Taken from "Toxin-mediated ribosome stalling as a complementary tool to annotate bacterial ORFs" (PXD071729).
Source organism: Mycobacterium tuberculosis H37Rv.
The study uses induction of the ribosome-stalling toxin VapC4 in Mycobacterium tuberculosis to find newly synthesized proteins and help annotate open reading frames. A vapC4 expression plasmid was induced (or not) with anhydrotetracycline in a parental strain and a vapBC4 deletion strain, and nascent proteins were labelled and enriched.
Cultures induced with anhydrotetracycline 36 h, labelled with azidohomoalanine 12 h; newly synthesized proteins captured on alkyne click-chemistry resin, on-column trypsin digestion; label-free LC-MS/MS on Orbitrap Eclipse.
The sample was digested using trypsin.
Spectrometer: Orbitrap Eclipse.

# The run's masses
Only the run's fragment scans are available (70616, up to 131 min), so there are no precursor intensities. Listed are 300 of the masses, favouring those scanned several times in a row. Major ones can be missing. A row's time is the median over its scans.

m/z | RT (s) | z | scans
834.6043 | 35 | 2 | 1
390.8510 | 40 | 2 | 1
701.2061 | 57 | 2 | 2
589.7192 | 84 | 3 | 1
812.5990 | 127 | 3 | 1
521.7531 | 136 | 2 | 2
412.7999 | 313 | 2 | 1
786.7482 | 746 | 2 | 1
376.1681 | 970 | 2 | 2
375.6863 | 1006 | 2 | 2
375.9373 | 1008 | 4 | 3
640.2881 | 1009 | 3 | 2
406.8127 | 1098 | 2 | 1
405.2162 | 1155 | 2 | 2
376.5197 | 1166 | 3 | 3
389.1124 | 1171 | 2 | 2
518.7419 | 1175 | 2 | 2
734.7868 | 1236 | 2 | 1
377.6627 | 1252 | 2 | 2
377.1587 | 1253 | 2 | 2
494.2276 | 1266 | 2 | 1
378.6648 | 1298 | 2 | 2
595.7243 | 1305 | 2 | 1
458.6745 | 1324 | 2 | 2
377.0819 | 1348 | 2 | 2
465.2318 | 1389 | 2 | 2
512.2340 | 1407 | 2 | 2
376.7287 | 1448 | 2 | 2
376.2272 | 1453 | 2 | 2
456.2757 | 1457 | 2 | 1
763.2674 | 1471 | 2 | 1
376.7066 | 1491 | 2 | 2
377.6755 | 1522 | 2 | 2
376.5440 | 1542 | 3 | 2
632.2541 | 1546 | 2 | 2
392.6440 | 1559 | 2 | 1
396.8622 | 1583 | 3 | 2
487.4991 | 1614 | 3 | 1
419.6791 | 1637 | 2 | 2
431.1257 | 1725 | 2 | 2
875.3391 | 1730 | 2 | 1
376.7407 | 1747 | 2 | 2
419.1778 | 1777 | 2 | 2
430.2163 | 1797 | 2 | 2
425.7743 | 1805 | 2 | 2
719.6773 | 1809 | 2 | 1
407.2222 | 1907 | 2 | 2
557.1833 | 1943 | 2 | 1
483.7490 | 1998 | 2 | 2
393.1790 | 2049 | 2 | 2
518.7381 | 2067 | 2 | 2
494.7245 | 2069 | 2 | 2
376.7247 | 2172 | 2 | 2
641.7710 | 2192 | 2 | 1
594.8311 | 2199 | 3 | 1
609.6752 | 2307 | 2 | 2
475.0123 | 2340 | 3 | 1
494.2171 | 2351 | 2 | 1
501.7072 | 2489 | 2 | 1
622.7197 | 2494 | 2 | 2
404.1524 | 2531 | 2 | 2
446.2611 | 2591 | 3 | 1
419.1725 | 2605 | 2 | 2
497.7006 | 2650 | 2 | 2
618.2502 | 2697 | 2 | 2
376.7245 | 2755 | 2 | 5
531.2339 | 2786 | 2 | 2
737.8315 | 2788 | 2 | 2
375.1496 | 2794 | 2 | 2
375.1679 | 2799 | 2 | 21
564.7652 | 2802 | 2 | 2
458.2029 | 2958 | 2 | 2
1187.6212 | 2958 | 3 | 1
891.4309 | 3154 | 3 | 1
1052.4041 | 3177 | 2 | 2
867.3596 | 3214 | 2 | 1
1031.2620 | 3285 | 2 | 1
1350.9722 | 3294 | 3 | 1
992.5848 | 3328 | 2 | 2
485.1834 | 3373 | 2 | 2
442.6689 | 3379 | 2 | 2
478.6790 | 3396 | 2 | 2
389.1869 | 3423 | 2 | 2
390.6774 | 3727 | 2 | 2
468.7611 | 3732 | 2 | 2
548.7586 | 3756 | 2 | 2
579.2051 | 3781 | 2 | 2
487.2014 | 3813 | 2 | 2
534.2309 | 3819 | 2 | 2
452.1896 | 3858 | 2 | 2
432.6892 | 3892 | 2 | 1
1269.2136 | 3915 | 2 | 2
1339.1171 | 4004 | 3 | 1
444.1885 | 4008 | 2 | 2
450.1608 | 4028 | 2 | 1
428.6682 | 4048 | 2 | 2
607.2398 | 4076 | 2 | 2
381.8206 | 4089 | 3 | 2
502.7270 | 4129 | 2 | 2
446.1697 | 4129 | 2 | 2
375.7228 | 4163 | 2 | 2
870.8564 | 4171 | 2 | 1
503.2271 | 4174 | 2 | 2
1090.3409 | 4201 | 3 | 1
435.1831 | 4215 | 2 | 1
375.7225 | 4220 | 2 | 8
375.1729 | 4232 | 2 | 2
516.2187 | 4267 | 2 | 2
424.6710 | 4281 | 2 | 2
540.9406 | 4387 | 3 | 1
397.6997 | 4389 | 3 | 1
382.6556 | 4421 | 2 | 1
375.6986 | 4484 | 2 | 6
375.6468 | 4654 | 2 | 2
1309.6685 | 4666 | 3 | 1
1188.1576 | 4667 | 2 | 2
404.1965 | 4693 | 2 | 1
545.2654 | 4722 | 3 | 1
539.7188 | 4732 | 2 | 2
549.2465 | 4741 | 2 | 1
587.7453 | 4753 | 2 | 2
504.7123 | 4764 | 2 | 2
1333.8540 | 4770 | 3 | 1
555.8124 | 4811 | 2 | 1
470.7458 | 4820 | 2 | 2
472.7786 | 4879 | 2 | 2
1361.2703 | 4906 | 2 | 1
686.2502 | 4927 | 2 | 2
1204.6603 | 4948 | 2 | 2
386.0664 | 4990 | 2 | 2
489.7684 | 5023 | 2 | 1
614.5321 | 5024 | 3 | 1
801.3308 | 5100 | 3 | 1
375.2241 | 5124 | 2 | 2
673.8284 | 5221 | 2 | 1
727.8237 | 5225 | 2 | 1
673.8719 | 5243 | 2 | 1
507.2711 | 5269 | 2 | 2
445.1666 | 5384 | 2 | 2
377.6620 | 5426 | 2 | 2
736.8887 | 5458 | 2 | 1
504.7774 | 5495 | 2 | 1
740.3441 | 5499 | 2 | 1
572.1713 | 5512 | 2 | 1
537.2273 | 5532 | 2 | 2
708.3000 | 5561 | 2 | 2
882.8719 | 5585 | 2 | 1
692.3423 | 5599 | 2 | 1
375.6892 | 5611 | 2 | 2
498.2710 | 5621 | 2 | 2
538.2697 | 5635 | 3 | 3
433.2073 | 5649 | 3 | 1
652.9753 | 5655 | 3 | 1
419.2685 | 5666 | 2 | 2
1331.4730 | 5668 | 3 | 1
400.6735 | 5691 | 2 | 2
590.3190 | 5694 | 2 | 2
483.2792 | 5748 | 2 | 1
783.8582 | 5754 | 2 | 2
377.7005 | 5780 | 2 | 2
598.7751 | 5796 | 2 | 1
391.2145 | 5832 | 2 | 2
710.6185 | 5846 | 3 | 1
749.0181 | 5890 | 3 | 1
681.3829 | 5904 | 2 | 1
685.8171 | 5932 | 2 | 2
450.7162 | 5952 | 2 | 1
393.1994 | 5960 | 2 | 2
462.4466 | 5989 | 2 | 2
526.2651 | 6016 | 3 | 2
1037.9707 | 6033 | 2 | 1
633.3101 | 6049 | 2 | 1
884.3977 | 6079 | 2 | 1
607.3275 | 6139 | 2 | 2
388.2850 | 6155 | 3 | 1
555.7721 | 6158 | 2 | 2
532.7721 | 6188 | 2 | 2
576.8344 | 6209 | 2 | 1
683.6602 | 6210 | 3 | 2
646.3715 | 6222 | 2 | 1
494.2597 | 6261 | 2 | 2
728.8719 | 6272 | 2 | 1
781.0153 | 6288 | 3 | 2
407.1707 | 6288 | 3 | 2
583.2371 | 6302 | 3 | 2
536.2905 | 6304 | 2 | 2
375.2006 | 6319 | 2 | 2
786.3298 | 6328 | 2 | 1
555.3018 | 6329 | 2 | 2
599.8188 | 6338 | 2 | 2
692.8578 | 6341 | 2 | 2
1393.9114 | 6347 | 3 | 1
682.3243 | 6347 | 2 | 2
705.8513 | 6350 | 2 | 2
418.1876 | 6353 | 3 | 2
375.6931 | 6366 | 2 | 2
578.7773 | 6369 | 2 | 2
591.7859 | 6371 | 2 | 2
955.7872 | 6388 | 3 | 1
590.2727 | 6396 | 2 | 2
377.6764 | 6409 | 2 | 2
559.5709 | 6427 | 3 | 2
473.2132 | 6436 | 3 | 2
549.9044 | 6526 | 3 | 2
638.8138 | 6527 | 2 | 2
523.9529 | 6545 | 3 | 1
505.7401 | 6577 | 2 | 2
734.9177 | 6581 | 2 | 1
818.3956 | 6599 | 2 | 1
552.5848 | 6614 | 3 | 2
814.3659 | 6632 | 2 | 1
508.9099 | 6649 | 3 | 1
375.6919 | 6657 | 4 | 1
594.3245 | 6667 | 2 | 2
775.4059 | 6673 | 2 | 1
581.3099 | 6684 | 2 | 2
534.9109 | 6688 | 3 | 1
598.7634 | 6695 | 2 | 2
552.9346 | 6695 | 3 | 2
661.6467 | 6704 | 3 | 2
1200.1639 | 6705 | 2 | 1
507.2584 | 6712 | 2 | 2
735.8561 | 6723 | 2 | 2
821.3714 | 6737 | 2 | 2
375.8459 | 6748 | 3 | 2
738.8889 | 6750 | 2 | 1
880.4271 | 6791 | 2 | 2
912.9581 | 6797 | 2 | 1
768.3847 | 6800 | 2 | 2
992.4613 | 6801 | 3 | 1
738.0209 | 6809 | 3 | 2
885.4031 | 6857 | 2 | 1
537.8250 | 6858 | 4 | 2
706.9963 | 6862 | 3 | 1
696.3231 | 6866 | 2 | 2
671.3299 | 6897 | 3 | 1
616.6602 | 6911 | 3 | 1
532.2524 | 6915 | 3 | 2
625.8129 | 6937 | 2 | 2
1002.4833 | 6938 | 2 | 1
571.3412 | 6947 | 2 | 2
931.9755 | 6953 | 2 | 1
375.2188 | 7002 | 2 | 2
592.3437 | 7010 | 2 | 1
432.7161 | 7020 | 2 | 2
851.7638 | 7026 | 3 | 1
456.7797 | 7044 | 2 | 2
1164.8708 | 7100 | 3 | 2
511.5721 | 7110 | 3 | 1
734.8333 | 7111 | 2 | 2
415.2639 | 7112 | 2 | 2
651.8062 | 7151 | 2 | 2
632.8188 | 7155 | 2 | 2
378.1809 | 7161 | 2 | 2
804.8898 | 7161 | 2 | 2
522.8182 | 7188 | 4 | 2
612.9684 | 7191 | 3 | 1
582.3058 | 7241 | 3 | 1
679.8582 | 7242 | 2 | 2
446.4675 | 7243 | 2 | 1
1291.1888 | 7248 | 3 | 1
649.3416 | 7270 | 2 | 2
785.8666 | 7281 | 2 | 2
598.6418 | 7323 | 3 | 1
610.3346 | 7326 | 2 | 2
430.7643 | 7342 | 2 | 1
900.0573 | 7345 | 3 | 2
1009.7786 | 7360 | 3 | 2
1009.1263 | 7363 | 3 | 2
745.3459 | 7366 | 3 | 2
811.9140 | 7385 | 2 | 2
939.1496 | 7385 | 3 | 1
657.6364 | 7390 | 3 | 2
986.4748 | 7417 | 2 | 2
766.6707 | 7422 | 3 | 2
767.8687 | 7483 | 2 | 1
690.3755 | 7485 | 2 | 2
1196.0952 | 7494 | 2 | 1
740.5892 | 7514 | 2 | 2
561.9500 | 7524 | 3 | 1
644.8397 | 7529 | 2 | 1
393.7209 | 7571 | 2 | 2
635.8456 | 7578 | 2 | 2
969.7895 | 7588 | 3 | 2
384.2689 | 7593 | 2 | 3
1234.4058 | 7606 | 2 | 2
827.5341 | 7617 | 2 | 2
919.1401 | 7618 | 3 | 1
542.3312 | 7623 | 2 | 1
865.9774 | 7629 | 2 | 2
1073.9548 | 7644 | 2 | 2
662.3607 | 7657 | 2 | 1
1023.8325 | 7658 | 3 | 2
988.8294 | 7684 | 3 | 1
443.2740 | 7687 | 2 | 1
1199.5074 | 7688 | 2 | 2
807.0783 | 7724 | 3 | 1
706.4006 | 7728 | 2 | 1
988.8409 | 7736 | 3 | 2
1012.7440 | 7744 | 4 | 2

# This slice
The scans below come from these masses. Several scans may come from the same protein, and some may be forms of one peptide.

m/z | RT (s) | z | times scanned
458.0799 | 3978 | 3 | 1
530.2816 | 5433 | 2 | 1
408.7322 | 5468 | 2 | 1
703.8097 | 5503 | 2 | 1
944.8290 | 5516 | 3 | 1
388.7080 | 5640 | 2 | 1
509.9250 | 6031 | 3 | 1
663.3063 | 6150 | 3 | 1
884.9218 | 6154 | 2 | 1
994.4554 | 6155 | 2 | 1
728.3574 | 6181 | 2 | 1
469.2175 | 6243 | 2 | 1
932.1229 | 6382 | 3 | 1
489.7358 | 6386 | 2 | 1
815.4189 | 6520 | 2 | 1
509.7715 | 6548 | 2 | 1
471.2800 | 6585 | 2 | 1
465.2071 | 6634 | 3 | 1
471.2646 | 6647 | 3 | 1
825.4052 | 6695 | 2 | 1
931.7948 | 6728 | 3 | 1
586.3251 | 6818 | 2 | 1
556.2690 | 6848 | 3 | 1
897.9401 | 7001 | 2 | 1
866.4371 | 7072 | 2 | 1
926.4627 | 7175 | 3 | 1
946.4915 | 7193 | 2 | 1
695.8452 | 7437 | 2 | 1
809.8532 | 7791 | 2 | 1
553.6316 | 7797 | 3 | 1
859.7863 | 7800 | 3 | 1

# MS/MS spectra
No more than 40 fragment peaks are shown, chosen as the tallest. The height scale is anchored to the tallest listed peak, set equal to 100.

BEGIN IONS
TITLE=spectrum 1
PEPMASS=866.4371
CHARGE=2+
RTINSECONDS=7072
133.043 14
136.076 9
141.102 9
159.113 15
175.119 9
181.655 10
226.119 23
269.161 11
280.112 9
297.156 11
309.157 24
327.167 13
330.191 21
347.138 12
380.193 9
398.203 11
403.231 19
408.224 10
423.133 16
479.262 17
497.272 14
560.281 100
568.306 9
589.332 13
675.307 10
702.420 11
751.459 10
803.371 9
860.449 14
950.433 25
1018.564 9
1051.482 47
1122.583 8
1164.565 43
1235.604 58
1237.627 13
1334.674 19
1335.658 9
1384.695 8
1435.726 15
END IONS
Possible peptides: {"APGATVALTFQDPSGGSR": "99%"}
Ion assignments: 141.102 a2 | 175.119 y1 | 226.119 b3 | 269.161 a4 | 297.156 b4 | 327.167 internal PGAT | 380.193 b5-H2O | 398.203 b5 | 479.262 b6-H2O | 497.272 b6 | 560.281 y6 | 568.306 b7 | 675.307 y7 | 803.371 y8 | 950.433 y9 | 1051.482 y10 | 1164.565 y11 | 1235.604 y12 | 1334.674 y13 | 1435.726 y14
Probably mixed in: SVC(+57.02)FDYQQLSVGQAK [z=2] - 347.138 b3 | 403.231 y4 | 589.332 y6 | 702.420 y7

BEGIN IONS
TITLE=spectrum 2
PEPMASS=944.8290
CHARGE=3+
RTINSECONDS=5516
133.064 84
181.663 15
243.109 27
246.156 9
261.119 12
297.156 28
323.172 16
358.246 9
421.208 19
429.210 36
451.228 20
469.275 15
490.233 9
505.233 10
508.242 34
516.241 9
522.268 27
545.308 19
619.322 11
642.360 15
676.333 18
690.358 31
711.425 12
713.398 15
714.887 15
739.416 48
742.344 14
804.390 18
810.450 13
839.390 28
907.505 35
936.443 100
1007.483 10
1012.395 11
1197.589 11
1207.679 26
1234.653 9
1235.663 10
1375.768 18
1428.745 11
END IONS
Possible peptides: {"ILNQPPPPPGPVPAPGPAQAPPPESPAQGG": "90%"}
Ion assignments: 243.109 y3-H2O | 261.119 y3 | 297.156 internal PAQ | 323.172 internal QPP | 421.208 internal PPPE | 429.210 y5 | 451.228 internal PGPAQ | 469.275 b4 | 508.242 internal PPPES | 516.241 y6 | 522.268 internal PGPAQA | 545.308 internal PPPGPV | 742.344 y8 | 839.390 y9 | 936.443 y10 | 1007.483 y11 | 1207.679 b12 | 1375.768 b14

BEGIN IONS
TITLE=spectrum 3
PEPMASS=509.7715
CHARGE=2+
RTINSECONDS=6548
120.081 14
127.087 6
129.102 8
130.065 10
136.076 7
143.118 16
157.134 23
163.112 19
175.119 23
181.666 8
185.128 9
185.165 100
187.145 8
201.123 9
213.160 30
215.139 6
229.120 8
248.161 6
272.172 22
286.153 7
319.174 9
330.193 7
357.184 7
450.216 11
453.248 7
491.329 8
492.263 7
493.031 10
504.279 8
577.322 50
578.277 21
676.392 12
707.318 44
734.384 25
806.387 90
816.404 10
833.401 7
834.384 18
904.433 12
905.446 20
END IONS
Possible peptides: {"LVVEQMSGR": "99%"}
Ion assignments: 175.119 y1 | 185.165 a2 | 201.123 internal VE-CO | 213.160 b2 | 229.120 internal VE | 319.174 y3 | 450.216 y4 | 578.277 y5 | 707.318 y6 | 806.387 y7 | 905.446 y8

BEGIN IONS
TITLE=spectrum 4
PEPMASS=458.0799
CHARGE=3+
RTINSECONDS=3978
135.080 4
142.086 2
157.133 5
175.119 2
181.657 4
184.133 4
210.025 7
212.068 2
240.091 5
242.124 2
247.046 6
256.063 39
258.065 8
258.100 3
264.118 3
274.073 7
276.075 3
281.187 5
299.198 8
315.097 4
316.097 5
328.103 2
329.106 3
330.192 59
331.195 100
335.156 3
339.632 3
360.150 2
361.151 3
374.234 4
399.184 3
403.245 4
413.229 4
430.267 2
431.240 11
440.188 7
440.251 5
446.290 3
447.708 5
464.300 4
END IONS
Possible peptides: unknown

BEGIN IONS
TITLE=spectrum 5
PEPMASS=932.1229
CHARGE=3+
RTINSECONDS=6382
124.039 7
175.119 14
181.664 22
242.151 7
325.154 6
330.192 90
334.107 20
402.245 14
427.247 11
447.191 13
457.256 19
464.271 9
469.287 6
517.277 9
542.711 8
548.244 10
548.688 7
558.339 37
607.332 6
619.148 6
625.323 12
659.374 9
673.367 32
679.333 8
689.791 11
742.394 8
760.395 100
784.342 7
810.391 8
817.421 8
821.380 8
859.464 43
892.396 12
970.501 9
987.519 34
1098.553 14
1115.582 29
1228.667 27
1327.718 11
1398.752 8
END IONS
Possible peptides: {"GM(+15.99)EITSSVADSSQSAVLQQVSN(+0.98)GVQVR": "99%"}
Ion assignments: 175.119 y1 | 242.151 internal LQ | 334.107 b3 | 402.245 y3 | 447.191 b4 | 548.244 b5 | 558.339 y5 | 673.367 y6 | 742.394 y7-H2O | 760.395 y7 | 821.380 b8 | 859.464 y8 | 892.396 b9 | 970.501 y9-NH3 | 987.519 y9 | 1098.553 y10-NH3 | 1115.582 y10 | 1228.667 y11 | 1327.718 y12 | 1398.752 y13

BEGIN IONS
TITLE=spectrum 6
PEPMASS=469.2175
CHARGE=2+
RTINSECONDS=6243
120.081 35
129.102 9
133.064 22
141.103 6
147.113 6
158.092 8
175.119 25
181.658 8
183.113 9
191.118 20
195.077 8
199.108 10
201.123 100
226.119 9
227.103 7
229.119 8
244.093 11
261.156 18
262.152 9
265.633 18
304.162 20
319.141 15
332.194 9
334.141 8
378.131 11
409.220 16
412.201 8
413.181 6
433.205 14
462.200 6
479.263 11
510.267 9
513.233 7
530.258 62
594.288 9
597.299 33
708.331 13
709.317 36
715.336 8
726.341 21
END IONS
Possible peptides: {"DLDDFANK": "99%"}
Ion assignments: 120.081 F immonium | 129.102 y1-H2O | 147.113 y1 | 201.123 a2 | 229.119 b2 | 261.156 y2 | 332.194 y3 | 378.131 internal DDF | 479.263 y4 | 594.288 y5 | 709.317 y6
Probably mixed in: AFDQIDNAPEER [z=3] - 175.119 y1 | 304.162 y2 | 334.141 b3 | 433.205 y3 | 462.200 b4 | 530.258 y4 | 715.336 y6

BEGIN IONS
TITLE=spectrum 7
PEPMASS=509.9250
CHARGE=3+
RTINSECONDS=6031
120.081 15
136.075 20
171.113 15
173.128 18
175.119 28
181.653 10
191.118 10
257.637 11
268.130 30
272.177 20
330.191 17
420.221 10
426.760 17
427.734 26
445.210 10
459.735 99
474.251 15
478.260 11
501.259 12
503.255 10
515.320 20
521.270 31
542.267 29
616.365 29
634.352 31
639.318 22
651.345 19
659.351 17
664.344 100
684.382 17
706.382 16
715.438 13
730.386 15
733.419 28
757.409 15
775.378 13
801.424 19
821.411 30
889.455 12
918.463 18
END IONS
Possible peptides: {"YPPSPPPQPTQYR": "90%"}
Ion assignments: 136.075 Y immonium | 175.119 y1 | 445.210 b4 | 542.267 b5 | 639.318 b6 | 664.344 y5 | 775.378 y6-NH3 | 889.455 y7

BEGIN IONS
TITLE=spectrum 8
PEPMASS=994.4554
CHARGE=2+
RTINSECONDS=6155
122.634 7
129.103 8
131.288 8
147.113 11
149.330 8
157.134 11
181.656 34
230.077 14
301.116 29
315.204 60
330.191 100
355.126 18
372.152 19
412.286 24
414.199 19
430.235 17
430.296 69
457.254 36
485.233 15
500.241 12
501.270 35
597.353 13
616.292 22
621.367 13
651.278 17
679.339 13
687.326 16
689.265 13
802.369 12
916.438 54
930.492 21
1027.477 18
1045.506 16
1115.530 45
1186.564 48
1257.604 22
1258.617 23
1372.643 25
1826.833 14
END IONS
Possible peptides: {"LANDAMDAAAQSAAADADPAK": "99%"}
Ion assignments: 129.103 y1-H2O | 147.113 y1 | 157.134 a2 | 230.077 internal ND | 301.116 internal AND | 315.204 y3 | 372.152 internal ANDA | 414.199 b4 | 430.235 y4 | 485.233 b5 | 501.270 y5 | 616.292 y6 | 687.326 y7 | 916.438 y10 | 1027.477 y11-NH3 | 1115.530 y12 | 1186.564 y13 | 1257.604 y14 | 1258.617 y14 isotope | 1372.643 b15

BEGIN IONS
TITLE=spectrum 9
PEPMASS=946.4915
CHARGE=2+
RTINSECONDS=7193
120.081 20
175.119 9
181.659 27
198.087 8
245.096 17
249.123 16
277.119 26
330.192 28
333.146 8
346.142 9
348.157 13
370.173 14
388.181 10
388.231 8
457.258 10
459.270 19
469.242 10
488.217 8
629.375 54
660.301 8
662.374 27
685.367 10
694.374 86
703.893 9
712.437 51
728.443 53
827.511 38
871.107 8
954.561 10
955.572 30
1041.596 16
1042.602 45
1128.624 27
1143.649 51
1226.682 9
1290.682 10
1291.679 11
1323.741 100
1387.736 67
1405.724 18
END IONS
Possible peptides: {"ATNTVNYSSELPLAQGVK": "90%"}
Ion assignments: 370.173 b4-H2O | 388.181 b4 | 469.242 b5-H2O | 694.374 y13-H2O^2 | 712.437 y7 | 954.561 y9 | 1041.596 y10 | 1128.624 y11 | 1291.679 y12 | 1387.736 y13-H2O | 1405.724 y13
Probably mixed in: FEAGTPM(+15.99)TSQVVGLAAAAR [z=2] - 175.119 y1 | 277.119 b2 | 348.157 b3 | 388.231 y4 | 459.270 y5 | 629.375 y7 | 728.443 y8 | 827.511 y9 | 955.572 y10 | 1042.602 y11 | 1143.649 y12 | 1290.682 y13

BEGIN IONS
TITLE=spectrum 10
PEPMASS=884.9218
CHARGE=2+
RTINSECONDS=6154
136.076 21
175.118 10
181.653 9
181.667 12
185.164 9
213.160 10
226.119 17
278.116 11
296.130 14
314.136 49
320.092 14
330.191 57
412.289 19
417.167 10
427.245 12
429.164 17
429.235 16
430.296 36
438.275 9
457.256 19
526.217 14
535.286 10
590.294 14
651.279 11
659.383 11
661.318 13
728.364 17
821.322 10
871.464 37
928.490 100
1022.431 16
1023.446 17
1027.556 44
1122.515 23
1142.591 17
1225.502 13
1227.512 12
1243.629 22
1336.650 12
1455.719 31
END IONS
Possible peptides: {"PTDPDTDVGPLATEQGR": "99%"}
Ion assignments: 175.118 y1 | 296.130 b3-H2O | 314.136 b3 | 429.164 internal TDPD | 526.217 b5 | 590.294 y5 | 661.318 y6 | 728.364 y14^2 | 871.464 y8 | 928.490 y9 | 1027.556 y10 | 1142.591 y11 | 1243.629 y12 | 1455.719 y14

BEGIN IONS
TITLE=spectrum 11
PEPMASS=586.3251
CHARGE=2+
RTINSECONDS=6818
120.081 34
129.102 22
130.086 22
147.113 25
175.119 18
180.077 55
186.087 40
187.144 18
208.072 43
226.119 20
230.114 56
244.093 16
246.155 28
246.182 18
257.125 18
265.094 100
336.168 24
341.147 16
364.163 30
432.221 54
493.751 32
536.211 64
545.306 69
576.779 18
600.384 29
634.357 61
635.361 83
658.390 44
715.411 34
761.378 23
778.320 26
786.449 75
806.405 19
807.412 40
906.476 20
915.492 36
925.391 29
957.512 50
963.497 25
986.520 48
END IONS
Possible peptides: {"LTGNADAAAVLR": "90%"}
Ion assignments: 175.119 y1 | 187.144 a2 | 600.384 y6 | 715.411 y7 | 786.449 y8 | 957.512 y10

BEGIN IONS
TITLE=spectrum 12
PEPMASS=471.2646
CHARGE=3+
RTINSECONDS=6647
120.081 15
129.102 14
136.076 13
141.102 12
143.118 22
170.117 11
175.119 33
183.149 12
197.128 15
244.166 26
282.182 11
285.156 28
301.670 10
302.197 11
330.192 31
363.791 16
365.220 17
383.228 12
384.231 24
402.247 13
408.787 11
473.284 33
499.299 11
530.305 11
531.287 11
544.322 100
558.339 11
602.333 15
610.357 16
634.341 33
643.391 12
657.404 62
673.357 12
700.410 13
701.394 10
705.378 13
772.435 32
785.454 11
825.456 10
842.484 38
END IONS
Possible peptides: {"PIATINPATGETVK": "90%"}
Ion assignments: 129.102 y1-H2O | 183.149 a2 | 282.182 b3 | 365.220 b4-H2O | 383.228 b4 | 610.357 b6 | 634.341 y6 | 705.378 y7

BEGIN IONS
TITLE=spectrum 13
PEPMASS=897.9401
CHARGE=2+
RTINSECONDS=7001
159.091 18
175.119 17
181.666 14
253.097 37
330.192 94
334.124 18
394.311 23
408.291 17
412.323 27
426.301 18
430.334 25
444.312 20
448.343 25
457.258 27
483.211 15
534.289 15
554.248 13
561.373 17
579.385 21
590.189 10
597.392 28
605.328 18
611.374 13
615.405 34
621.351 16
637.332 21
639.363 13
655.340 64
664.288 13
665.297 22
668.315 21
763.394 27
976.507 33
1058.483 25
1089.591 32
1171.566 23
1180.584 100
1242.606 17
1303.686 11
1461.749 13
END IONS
Possible peptides: {"WM(+15.99)SADVINVSAAGSSVGK": "90%"}
Ion assignments: 159.091 W immonium | 334.124 b2 | 534.289 y6 | 605.328 y7 | 763.394 y9 | 976.507 y11 | 1089.591 y12 | 1303.686 y14 | 1461.749 y16

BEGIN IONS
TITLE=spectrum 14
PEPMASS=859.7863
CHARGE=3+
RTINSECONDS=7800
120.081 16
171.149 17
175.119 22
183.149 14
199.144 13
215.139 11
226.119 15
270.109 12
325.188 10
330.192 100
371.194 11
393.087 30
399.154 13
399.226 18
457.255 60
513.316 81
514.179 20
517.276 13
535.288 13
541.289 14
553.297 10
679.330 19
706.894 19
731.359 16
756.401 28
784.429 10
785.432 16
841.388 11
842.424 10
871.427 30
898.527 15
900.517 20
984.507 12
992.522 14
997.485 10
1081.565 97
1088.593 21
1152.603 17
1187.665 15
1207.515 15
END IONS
Possible peptides: {"VVEAVDEPSAITTLAPIDGADPAAVR": "90%"}
Ion assignments: 171.149 a2 | 175.119 y1 | 199.144 b2 | 399.226 b4 | 513.316 y5 | 541.289 y11^2 | 756.401 y8 | 871.427 y9 | 984.507 y10 | 997.485 b10 | 1081.565 y11 | 1152.603 y12

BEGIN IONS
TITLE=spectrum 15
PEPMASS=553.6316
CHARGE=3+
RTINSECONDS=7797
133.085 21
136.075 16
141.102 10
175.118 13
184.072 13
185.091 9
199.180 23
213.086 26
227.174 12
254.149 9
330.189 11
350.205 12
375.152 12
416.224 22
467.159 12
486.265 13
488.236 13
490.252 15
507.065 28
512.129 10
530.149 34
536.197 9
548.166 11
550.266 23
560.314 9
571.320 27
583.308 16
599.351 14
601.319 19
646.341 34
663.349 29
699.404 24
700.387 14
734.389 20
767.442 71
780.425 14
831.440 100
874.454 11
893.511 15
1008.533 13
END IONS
Possible peptides: {"ILTSGEVQPAIDM(+15.99)LR": "99%"}
Ion assignments: 175.118 y1 | 199.180 a2 | 227.174 b2 | 375.152 internal TSGE | 416.224 y7^2 | 486.265 y4-CH4SO | 550.266 y4 | 583.308 b6-H2O | 599.351 y5-CH4SO | 601.319 b6 | 663.349 y5 | 700.387 b7 | 734.389 y6 | 767.442 y7-CH4SO | 831.440 y7

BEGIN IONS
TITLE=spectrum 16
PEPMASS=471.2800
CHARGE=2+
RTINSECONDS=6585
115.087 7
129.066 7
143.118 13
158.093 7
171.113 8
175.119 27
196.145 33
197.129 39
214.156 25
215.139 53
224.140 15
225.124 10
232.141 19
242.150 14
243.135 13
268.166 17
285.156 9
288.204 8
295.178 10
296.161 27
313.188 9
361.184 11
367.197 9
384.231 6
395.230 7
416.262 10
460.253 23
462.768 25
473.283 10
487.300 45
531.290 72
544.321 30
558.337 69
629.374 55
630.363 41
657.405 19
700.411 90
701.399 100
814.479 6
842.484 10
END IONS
Possible peptides: {"VGQIAANIR": "90%"}
Ion assignments: 158.093 y1-NH3 | 175.119 y1 | 285.156 b3 | 288.204 y2 | 462.768 prec-NH3^2 | 473.283 y4 | 544.321 y5 | 657.405 y6 | 842.484 y8
Probably mixed in: QLAVAVEGR [z=2] - 232.141 y2 | 242.150 b2 | 313.188 b3 | 361.184 y3 | 460.253 y4 | 531.290 y5 | 701.399 y7 | 814.479 y8

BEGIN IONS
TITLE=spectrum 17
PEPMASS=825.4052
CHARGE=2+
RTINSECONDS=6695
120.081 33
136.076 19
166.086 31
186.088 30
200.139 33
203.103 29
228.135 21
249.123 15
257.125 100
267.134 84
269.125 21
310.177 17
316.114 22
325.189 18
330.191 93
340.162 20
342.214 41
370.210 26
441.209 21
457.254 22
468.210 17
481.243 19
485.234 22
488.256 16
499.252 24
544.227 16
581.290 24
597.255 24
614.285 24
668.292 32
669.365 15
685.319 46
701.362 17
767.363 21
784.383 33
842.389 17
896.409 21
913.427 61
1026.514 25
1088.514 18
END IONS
Possible peptides: {"AANIDEAVEIANATTF": "99%"}
Ion assignments: 120.081 F immonium | 166.086 y1 | 186.088 internal AN | 200.139 internal NI-CO | 203.103 internal TT | 228.135 internal NI | 249.123 y2-H2O | 257.125 b3 | 267.134 y2 | 316.114 internal DEA | 342.214 a4 | 370.210 b4 | 468.210 b5-NH3 | 485.234 b5 | 597.255 b6-NH3 | 614.285 b6 | 668.292 b7-NH3 | 685.319 b7 | 767.363 b8-NH3 | 784.383 b8 | 896.409 b9-NH3 | 913.427 b9 | 1026.514 b10

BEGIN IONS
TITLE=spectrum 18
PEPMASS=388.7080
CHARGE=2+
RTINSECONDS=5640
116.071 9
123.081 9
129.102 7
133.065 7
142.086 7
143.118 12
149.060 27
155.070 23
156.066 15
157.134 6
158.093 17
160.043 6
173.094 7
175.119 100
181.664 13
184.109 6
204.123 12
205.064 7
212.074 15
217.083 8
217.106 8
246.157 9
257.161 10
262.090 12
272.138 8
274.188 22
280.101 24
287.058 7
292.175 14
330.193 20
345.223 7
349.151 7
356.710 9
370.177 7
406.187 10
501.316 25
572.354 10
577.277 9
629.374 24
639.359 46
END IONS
Possible peptides: {"M(+15.99)GANIVR": "99%"}
Ion assignments: 158.093 y1-NH3 | 175.119 y1 | 205.064 b2 | 257.161 y2-NH3 | 274.188 y2 | 356.710 prec-CH4SO^2 | 501.316 y4 | 572.354 y5 | 629.374 y6

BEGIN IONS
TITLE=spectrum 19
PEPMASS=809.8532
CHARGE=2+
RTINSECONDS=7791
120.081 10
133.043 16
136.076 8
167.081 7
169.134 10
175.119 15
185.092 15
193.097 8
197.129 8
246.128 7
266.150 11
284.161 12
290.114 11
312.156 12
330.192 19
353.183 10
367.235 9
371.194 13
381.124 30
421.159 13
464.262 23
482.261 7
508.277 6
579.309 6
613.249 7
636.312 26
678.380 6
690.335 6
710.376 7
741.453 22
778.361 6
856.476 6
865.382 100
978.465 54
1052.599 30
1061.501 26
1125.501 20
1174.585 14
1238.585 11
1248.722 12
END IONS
Possible peptides: {"GYC(+57.02)LM(+15.99)IGGDGDAFAR": "99%"}
Ion assignments: 120.081 F immonium | 133.043 C(cam) immonium | 136.076 Y immonium | 175.119 y1 | 193.097 a2 | 381.124 b3 | 421.159 internal C(+57.02)LM(+15.99) | 464.262 y4 | 636.312 y6 | 865.382 y9 | 978.465 y10 | 1061.501 y11-CH4SO | 1125.501 y11 | 1174.585 y12-CH4SO | 1238.585 y12

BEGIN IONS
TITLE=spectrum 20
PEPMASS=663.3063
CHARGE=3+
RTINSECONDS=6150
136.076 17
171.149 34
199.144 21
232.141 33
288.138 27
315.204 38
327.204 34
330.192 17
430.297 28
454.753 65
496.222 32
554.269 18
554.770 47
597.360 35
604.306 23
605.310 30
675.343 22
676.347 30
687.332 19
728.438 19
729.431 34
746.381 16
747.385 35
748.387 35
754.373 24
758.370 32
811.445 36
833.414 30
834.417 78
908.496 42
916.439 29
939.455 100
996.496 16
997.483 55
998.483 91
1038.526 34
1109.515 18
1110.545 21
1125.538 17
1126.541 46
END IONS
Same neutral mass as scan 8, in a different charge state and at about the same time. The peaks in common include that scan's y3, y7 and y10.
Possible peptides: {"LANDAMDAAAQSAAADADPAK": "60%"}
Ion assignments: 315.204 y3 | 687.332 y7 | 758.370 y8 | 916.439 y10
Probably mixed in: VVQYSAASGLDGR [z=2] - 199.144 b2 | 232.141 y2 | 327.204 b3 | 604.306 y6 | 675.343 y7 | 746.381 y8 | 833.414 y9

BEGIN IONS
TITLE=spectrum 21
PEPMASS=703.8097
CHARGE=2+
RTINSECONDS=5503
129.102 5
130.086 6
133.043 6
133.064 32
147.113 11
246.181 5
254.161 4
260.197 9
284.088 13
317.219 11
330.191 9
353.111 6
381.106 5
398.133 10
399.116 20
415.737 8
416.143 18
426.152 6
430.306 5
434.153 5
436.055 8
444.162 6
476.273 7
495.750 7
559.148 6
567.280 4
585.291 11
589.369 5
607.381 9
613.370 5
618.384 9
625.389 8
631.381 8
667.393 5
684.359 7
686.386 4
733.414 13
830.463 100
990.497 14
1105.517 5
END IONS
Possible peptides: {"EGDDC(+57.02)PDSTLAVK": "99%"}
Ion assignments: 129.102 y1-H2O | 130.086 y1-NH3 | 133.043 C(cam) immonium | 147.113 y1 | 246.181 y2 | 284.088 b3-H2O | 317.219 y3 | 399.116 b4-H2O | 415.737 y8^2 | 430.306 y4 | 495.750 y9^2 | 559.148 b5-H2O | 585.291 internal PDSTLA | 618.384 y6 | 733.414 y7 | 830.463 y8 | 990.497 y9 | 1105.517 y10

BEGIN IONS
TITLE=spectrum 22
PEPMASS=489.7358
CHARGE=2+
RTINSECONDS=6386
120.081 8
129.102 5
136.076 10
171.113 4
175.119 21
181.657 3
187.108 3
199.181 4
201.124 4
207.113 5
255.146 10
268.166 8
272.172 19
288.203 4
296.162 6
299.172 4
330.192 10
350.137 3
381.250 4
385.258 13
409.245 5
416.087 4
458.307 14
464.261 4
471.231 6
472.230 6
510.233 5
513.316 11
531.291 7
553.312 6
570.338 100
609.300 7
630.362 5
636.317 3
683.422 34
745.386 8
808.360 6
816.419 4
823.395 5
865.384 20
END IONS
Relative to scan 19, the neutral mass is about 640.23 Da lighter. Shared peaks include that scan's y1, y4, y6 and y9.
Possible peptides: {"IGGDGDAFAR": "99%"}
Ion assignments: 120.081 F immonium | 171.113 b2 | 175.119 y1 | 464.261 y4 | 636.317 y6 | 808.360 y8 | 865.384 y9

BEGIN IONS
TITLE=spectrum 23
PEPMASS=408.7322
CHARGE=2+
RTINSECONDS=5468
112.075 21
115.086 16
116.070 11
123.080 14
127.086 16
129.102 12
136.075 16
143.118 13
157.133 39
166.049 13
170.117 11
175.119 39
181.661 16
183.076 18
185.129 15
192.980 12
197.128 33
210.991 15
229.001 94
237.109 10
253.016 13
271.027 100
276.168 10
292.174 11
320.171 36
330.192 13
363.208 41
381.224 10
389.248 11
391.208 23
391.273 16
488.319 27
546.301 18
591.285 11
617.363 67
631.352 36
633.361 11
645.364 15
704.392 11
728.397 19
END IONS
Possible peptides: {"AQEVLTR": "99%"}
Ion assignments: 175.119 y1 | 183.076 b2-NH3 | 276.168 y2 | 389.248 y3 | 488.319 y4 | 617.363 y5 | 728.397 y6-NH3

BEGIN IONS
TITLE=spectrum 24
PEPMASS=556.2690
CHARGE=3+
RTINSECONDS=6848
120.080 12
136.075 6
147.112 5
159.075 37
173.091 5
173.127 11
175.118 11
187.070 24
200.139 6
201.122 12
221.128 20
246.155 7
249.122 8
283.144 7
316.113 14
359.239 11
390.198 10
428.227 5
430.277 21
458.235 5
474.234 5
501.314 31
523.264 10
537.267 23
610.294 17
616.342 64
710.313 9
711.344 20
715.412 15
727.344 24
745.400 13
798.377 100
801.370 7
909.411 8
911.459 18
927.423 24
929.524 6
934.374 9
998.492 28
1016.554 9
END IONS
Possible peptides: {"TFTAATDDEVDAAIAR": "99%"}
Ion assignments: 120.080 F immonium | 175.118 y1 | 221.128 a2 | 246.155 y2 | 249.122 b2 | 359.239 y3 | 430.277 y4 | 474.234 b5-H2O | 501.314 y5 | 616.342 y6 | 715.412 y7 | 934.374 b9-H2O
Probably mixed in: ISISTSGGSFR [z=2] - 201.122 b2 | 523.264 y5 | 610.294 y6 | 711.344 y7 | 798.377 y8 | 911.459 y9 | 998.492 y10

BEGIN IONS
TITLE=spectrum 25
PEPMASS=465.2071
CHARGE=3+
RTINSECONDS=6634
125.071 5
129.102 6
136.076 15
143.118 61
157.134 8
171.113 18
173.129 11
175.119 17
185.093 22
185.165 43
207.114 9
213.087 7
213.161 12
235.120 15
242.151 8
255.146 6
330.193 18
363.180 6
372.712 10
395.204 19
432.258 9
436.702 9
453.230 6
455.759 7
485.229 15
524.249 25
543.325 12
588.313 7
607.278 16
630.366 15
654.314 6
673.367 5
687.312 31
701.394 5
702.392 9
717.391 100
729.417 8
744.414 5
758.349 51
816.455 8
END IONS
Possible peptides: {"DPPDPHQPDM(+15.99)TK": "75%"}
Ion assignments: 129.102 y1-H2O | 185.093 a2 | 213.087 b2 | 436.702 y7^2 | 453.230 y8-CH4SO^2 | 485.229 y8^2 | 607.278 y5

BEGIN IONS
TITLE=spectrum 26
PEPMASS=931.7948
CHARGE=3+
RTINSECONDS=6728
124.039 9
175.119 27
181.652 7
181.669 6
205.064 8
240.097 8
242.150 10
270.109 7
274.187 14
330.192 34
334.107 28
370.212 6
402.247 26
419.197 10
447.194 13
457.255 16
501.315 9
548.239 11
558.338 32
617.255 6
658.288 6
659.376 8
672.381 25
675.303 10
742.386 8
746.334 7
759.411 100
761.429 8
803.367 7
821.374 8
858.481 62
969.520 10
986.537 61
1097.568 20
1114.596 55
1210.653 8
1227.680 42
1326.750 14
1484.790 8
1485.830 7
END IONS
Relative to scan 5, the neutral mass is about 0.98 Da lighter. The peaks in common include that scan's b3, b4, b5, b8, y1, y3 and y5. Moved by the same mass: that scan's y6 to 672.381, y7 to 759.411, y8 to 858.481, y9 to 986.537, y10 to 1114.596.
Possible peptides: {"GM(+15.99)EITSSVADSSQSAVLQQVSNGVQVR": "99%"}
Ion assignments: 175.119 y1 | 205.064 b2 | 242.150 internal LQ | 270.109 b3-CH4SO | 274.187 y2 | 334.107 b3 | 370.212 internal LQQ | 402.247 y3 | 419.197 a4 | 447.194 b4 | 501.315 y4 | 548.239 b5 | 558.338 y5 | 617.255 b6-H2O | 672.381 y6 | 742.386 y7-NH3 | 759.411 y7 | 803.367 b8-H2O | 821.374 b8 | 858.481 y8 | 969.520 y9-NH3 | 986.537 y9 | 1097.568 y10-NH3 | 1114.596 y10 | 1210.653 y11-NH3 | 1227.680 y11 | 1326.750 y12

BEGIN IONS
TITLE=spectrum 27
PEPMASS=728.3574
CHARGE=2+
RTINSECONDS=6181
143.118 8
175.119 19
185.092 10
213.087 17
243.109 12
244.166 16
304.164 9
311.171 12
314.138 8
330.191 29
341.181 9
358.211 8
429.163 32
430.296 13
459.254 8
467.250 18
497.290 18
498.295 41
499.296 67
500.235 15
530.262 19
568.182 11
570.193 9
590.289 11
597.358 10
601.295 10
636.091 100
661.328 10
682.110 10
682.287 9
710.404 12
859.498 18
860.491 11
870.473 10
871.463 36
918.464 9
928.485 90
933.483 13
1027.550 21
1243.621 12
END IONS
Against scan 10, the neutral mass is about 313.13 Da lighter. The peaks in common include scan 10's y1, y5, y6, y8, y9, y10 and y12. Moved by the same mass: that scan's b5 to 213.087 (b2 here).
Possible peptides: {"PDTDVGPLATEQGR": "99%"}
Ion assignments: 175.119 y1 | 185.092 a2 | 213.087 b2 | 314.138 b3 | 429.163 b4 | 590.289 y5 | 661.328 y6 | 871.463 y8 | 928.485 y9 | 1027.550 y10 | 1243.621 y12

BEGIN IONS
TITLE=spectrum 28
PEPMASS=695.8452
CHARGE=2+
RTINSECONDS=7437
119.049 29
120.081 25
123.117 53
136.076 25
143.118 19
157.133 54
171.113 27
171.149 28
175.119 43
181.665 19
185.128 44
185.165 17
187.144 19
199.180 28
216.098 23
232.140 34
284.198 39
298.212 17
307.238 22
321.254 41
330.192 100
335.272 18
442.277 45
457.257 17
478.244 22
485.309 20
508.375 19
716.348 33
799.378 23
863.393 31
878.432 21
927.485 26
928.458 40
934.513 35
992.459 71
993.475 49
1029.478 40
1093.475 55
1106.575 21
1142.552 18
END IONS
Possible peptides: {"ALLTEM(+15.99)NC(+57.02)PLGR": "99%"}
Ion assignments: 157.133 a2 | 175.119 y1 | 185.128 b2 | 232.140 y2 | 298.212 b3 | 442.277 y4 | 716.348 y6 | 863.393 y7 | 1029.478 y9-CH4SO | 1093.475 y9

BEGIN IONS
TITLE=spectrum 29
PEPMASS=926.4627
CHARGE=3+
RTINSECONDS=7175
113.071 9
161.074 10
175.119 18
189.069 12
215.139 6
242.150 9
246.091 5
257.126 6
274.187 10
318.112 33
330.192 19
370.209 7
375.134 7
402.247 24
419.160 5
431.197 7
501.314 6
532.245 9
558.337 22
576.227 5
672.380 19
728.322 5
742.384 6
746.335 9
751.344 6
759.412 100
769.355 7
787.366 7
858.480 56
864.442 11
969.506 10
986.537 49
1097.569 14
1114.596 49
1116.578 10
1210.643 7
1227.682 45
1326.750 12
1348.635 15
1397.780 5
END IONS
Relative to scan 26, this peptide measures about 16.00 Da lighter. Shared peaks include that scan's y5, y6, y7, y8, y9, y10, y11 and y12. Shifted by that mass: scan 26's b2 to 189.069, b3 to 318.112, b4 to 431.197, b5 to 532.245.
Possible peptides: {"GMEITSSVADSSQSAVLQQVSNGVQVR": "99%"}
Ion assignments: 161.074 a2 | 175.119 y1 | 189.069 b2 | 215.139 internal IT | 242.150 internal LQ | 257.126 internal QQ | 274.187 y2 | 318.112 b3 | 370.209 internal LQQ | 402.247 y3 | 431.197 b4 | 501.314 y4 | 532.245 b5 | 558.337 y5 | 672.380 y6 | 742.384 y7-NH3 | 759.412 y7 | 787.366 b8-H2O | 858.480 y8 | 969.506 y9-NH3 | 986.537 y9 | 1097.569 y10-NH3 | 1114.596 y10 | 1227.682 y11 | 1326.750 y12 | 1397.780 y13

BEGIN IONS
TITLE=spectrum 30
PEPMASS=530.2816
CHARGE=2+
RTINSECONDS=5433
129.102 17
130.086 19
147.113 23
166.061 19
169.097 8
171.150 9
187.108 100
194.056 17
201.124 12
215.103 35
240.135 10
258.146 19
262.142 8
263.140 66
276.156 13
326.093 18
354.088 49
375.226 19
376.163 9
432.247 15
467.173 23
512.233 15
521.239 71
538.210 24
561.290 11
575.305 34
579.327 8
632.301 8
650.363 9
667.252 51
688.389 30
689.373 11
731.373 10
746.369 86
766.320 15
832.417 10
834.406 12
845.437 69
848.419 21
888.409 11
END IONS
Possible peptides: {"(-17.03)-QVGAAAGYLAR": "60%"}
Ion assignments: 240.135 a3 | 521.239 b7-NH3 | 579.327 y5 | 650.363 y6 | 832.417 y9-NH3
Probably mixed in: DVVGQEGLDK [z=2] - 147.113 y1 | 215.103 b2 | 262.142 y2 | 375.226 y3 | 432.247 y4 | 561.290 y5 | 746.369 y7 | 845.437 y8

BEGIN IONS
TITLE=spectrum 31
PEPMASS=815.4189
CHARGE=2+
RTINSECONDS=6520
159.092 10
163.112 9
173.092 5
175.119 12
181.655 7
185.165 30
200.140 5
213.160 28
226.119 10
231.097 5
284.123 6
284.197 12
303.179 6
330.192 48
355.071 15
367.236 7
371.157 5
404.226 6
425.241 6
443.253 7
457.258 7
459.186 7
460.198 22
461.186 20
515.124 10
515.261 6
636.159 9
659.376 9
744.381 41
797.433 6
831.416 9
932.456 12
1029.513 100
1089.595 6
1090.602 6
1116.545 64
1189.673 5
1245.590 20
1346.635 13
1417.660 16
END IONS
Possible peptides: {"IVATESPTSPGWTGAR": "99%"}
Ion assignments: 159.092 W immonium | 173.092 internal AT | 175.119 y1 | 185.165 a2 | 213.160 b2 | 231.097 internal TE | 284.197 b3 | 303.179 y3 | 367.236 b4-H2O | 404.226 y4 | 515.261 y10^2 | 744.381 y7 | 831.416 y8 | 932.456 y9 | 1029.513 y10 | 1116.545 y11 | 1245.590 y12 | 1346.635 y13 | 1417.660 y14

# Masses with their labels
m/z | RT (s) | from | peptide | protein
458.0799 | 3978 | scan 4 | unassigned | -
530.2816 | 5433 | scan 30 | (-17.03)-QVGAAAGYLAR (uncertain) | Rv2228c, if the peptide is right
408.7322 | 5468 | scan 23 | AQEVLTR | Rv1220c
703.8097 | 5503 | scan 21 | EGDDC(+57.02)PDSTLAVK | Probable conserved membrane protein (O53572)
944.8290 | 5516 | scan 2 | ILNQPPPPPGPVPAPGPAQAPPPESPAQGG | Probable conserved membrane protein (O53572)
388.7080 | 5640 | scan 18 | M(+15.99)GANIVR | gnd2
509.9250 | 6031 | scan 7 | YPPSPPPQPTQYR | pepD
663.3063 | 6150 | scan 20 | LANDAMDAAAQSAAADADPAK (uncertain) | Rv2228c, if the peptide is right
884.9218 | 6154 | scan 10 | PTDPDTDVGPLATEQGR | gabD1
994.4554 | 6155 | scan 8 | LANDAMDAAAQSAAADADPAK | Rv2228c
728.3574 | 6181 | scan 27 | PDTDVGPLATEQGR | gabD1
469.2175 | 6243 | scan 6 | DLDDFANK | gnd2
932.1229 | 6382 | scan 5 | GM(+15.99)EITSSVADSSQSAVLQQVSN(+0.98)GVQVR | pyrB
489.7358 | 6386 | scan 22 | IGGDGDAFAR | gnd2
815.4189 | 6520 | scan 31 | IVATESPTSPGWTGAR | Rv2228c
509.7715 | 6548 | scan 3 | LVVEQMSGR | Rv2228c
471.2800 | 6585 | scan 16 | VGQIAANIR | rplF
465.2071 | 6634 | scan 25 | DPPDPHQPDM(+15.99)TK (uncertain) | Secreted protein (I6X8E6), if the peptide is right
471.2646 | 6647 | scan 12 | PIATINPATGETVK | gabD1
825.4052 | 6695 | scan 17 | AANIDEAVEIANATTF | gabD1
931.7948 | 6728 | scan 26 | GM(+15.99)EITSSVADSSQSAVLQQVSNGVQVR | pyrB
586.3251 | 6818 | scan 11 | LTGNADAAAVLR | cobN
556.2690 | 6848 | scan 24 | TFTAATDDEVDAAIAR | gabD1
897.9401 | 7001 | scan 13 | WM(+15.99)SADVINVSAAGSSVGK | pyrB
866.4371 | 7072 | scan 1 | APGATVALTFQDPSGGSR | pepD
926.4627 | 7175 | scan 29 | GMEITSSVADSSQSAVLQQVSNGVQVR | pyrB
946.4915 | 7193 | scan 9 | ATNTVNYSSELPLAQGVK | pcd
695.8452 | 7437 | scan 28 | ALLTEM(+15.99)NC(+57.02)PLGR | deoA
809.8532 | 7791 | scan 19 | GYC(+57.02)LM(+15.99)IGGDGDAFAR | gnd2
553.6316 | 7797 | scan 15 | ILTSGEVQPAIDM(+15.99)LR | echA3
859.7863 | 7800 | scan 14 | VVEAVDEPSAITTLAPIDGADPAAVR | egtE

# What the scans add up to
- Scans 1 and 7: 2 peptides of Serine protease PepD (pepD, O53896). These scans cover residues 53-65 and 436-453 of its 464 residues.
- Scans 2 and 21: 2 peptides of Probable conserved membrane protein (Rv3587c, O53572). These scans cover residues 107-119 and 235-264 of its 264 residues.
- Scans 3, 8 and 31: 3 peptides of Bifunctional protein Rv2228c (Rv2228c, P9WLH5). These scans cover residues 76-84 and 125-161 of its 364 residues. Scans 20 and 30 may belong here too.
- Scans 5, 13, 26 and 29: 2 peptides of Aspartate carbamoyltransferase catalytic subunit (pyrB, P9WIT7). These scans cover residues 68-85 and 273-299 of its 319 residues.
- Scans 6, 18, 19 and 22: 4 peptides of Probable 6-phosphogluconate dehydrogenase,decarboxylating Gnd2 (gnd2, O06574). These scans cover residues 11-17, 131-145 and 315-322 of its 340 residues.
- Scans 10, 12, 17, 24 and 27: 5 peptides of Succinate-semialdehyde dehydrogenase [NADP(+)] 1 (gabD1, P9WNX9). These scans cover residues 2-31, 297-313 and 373-388 of its 457 residues.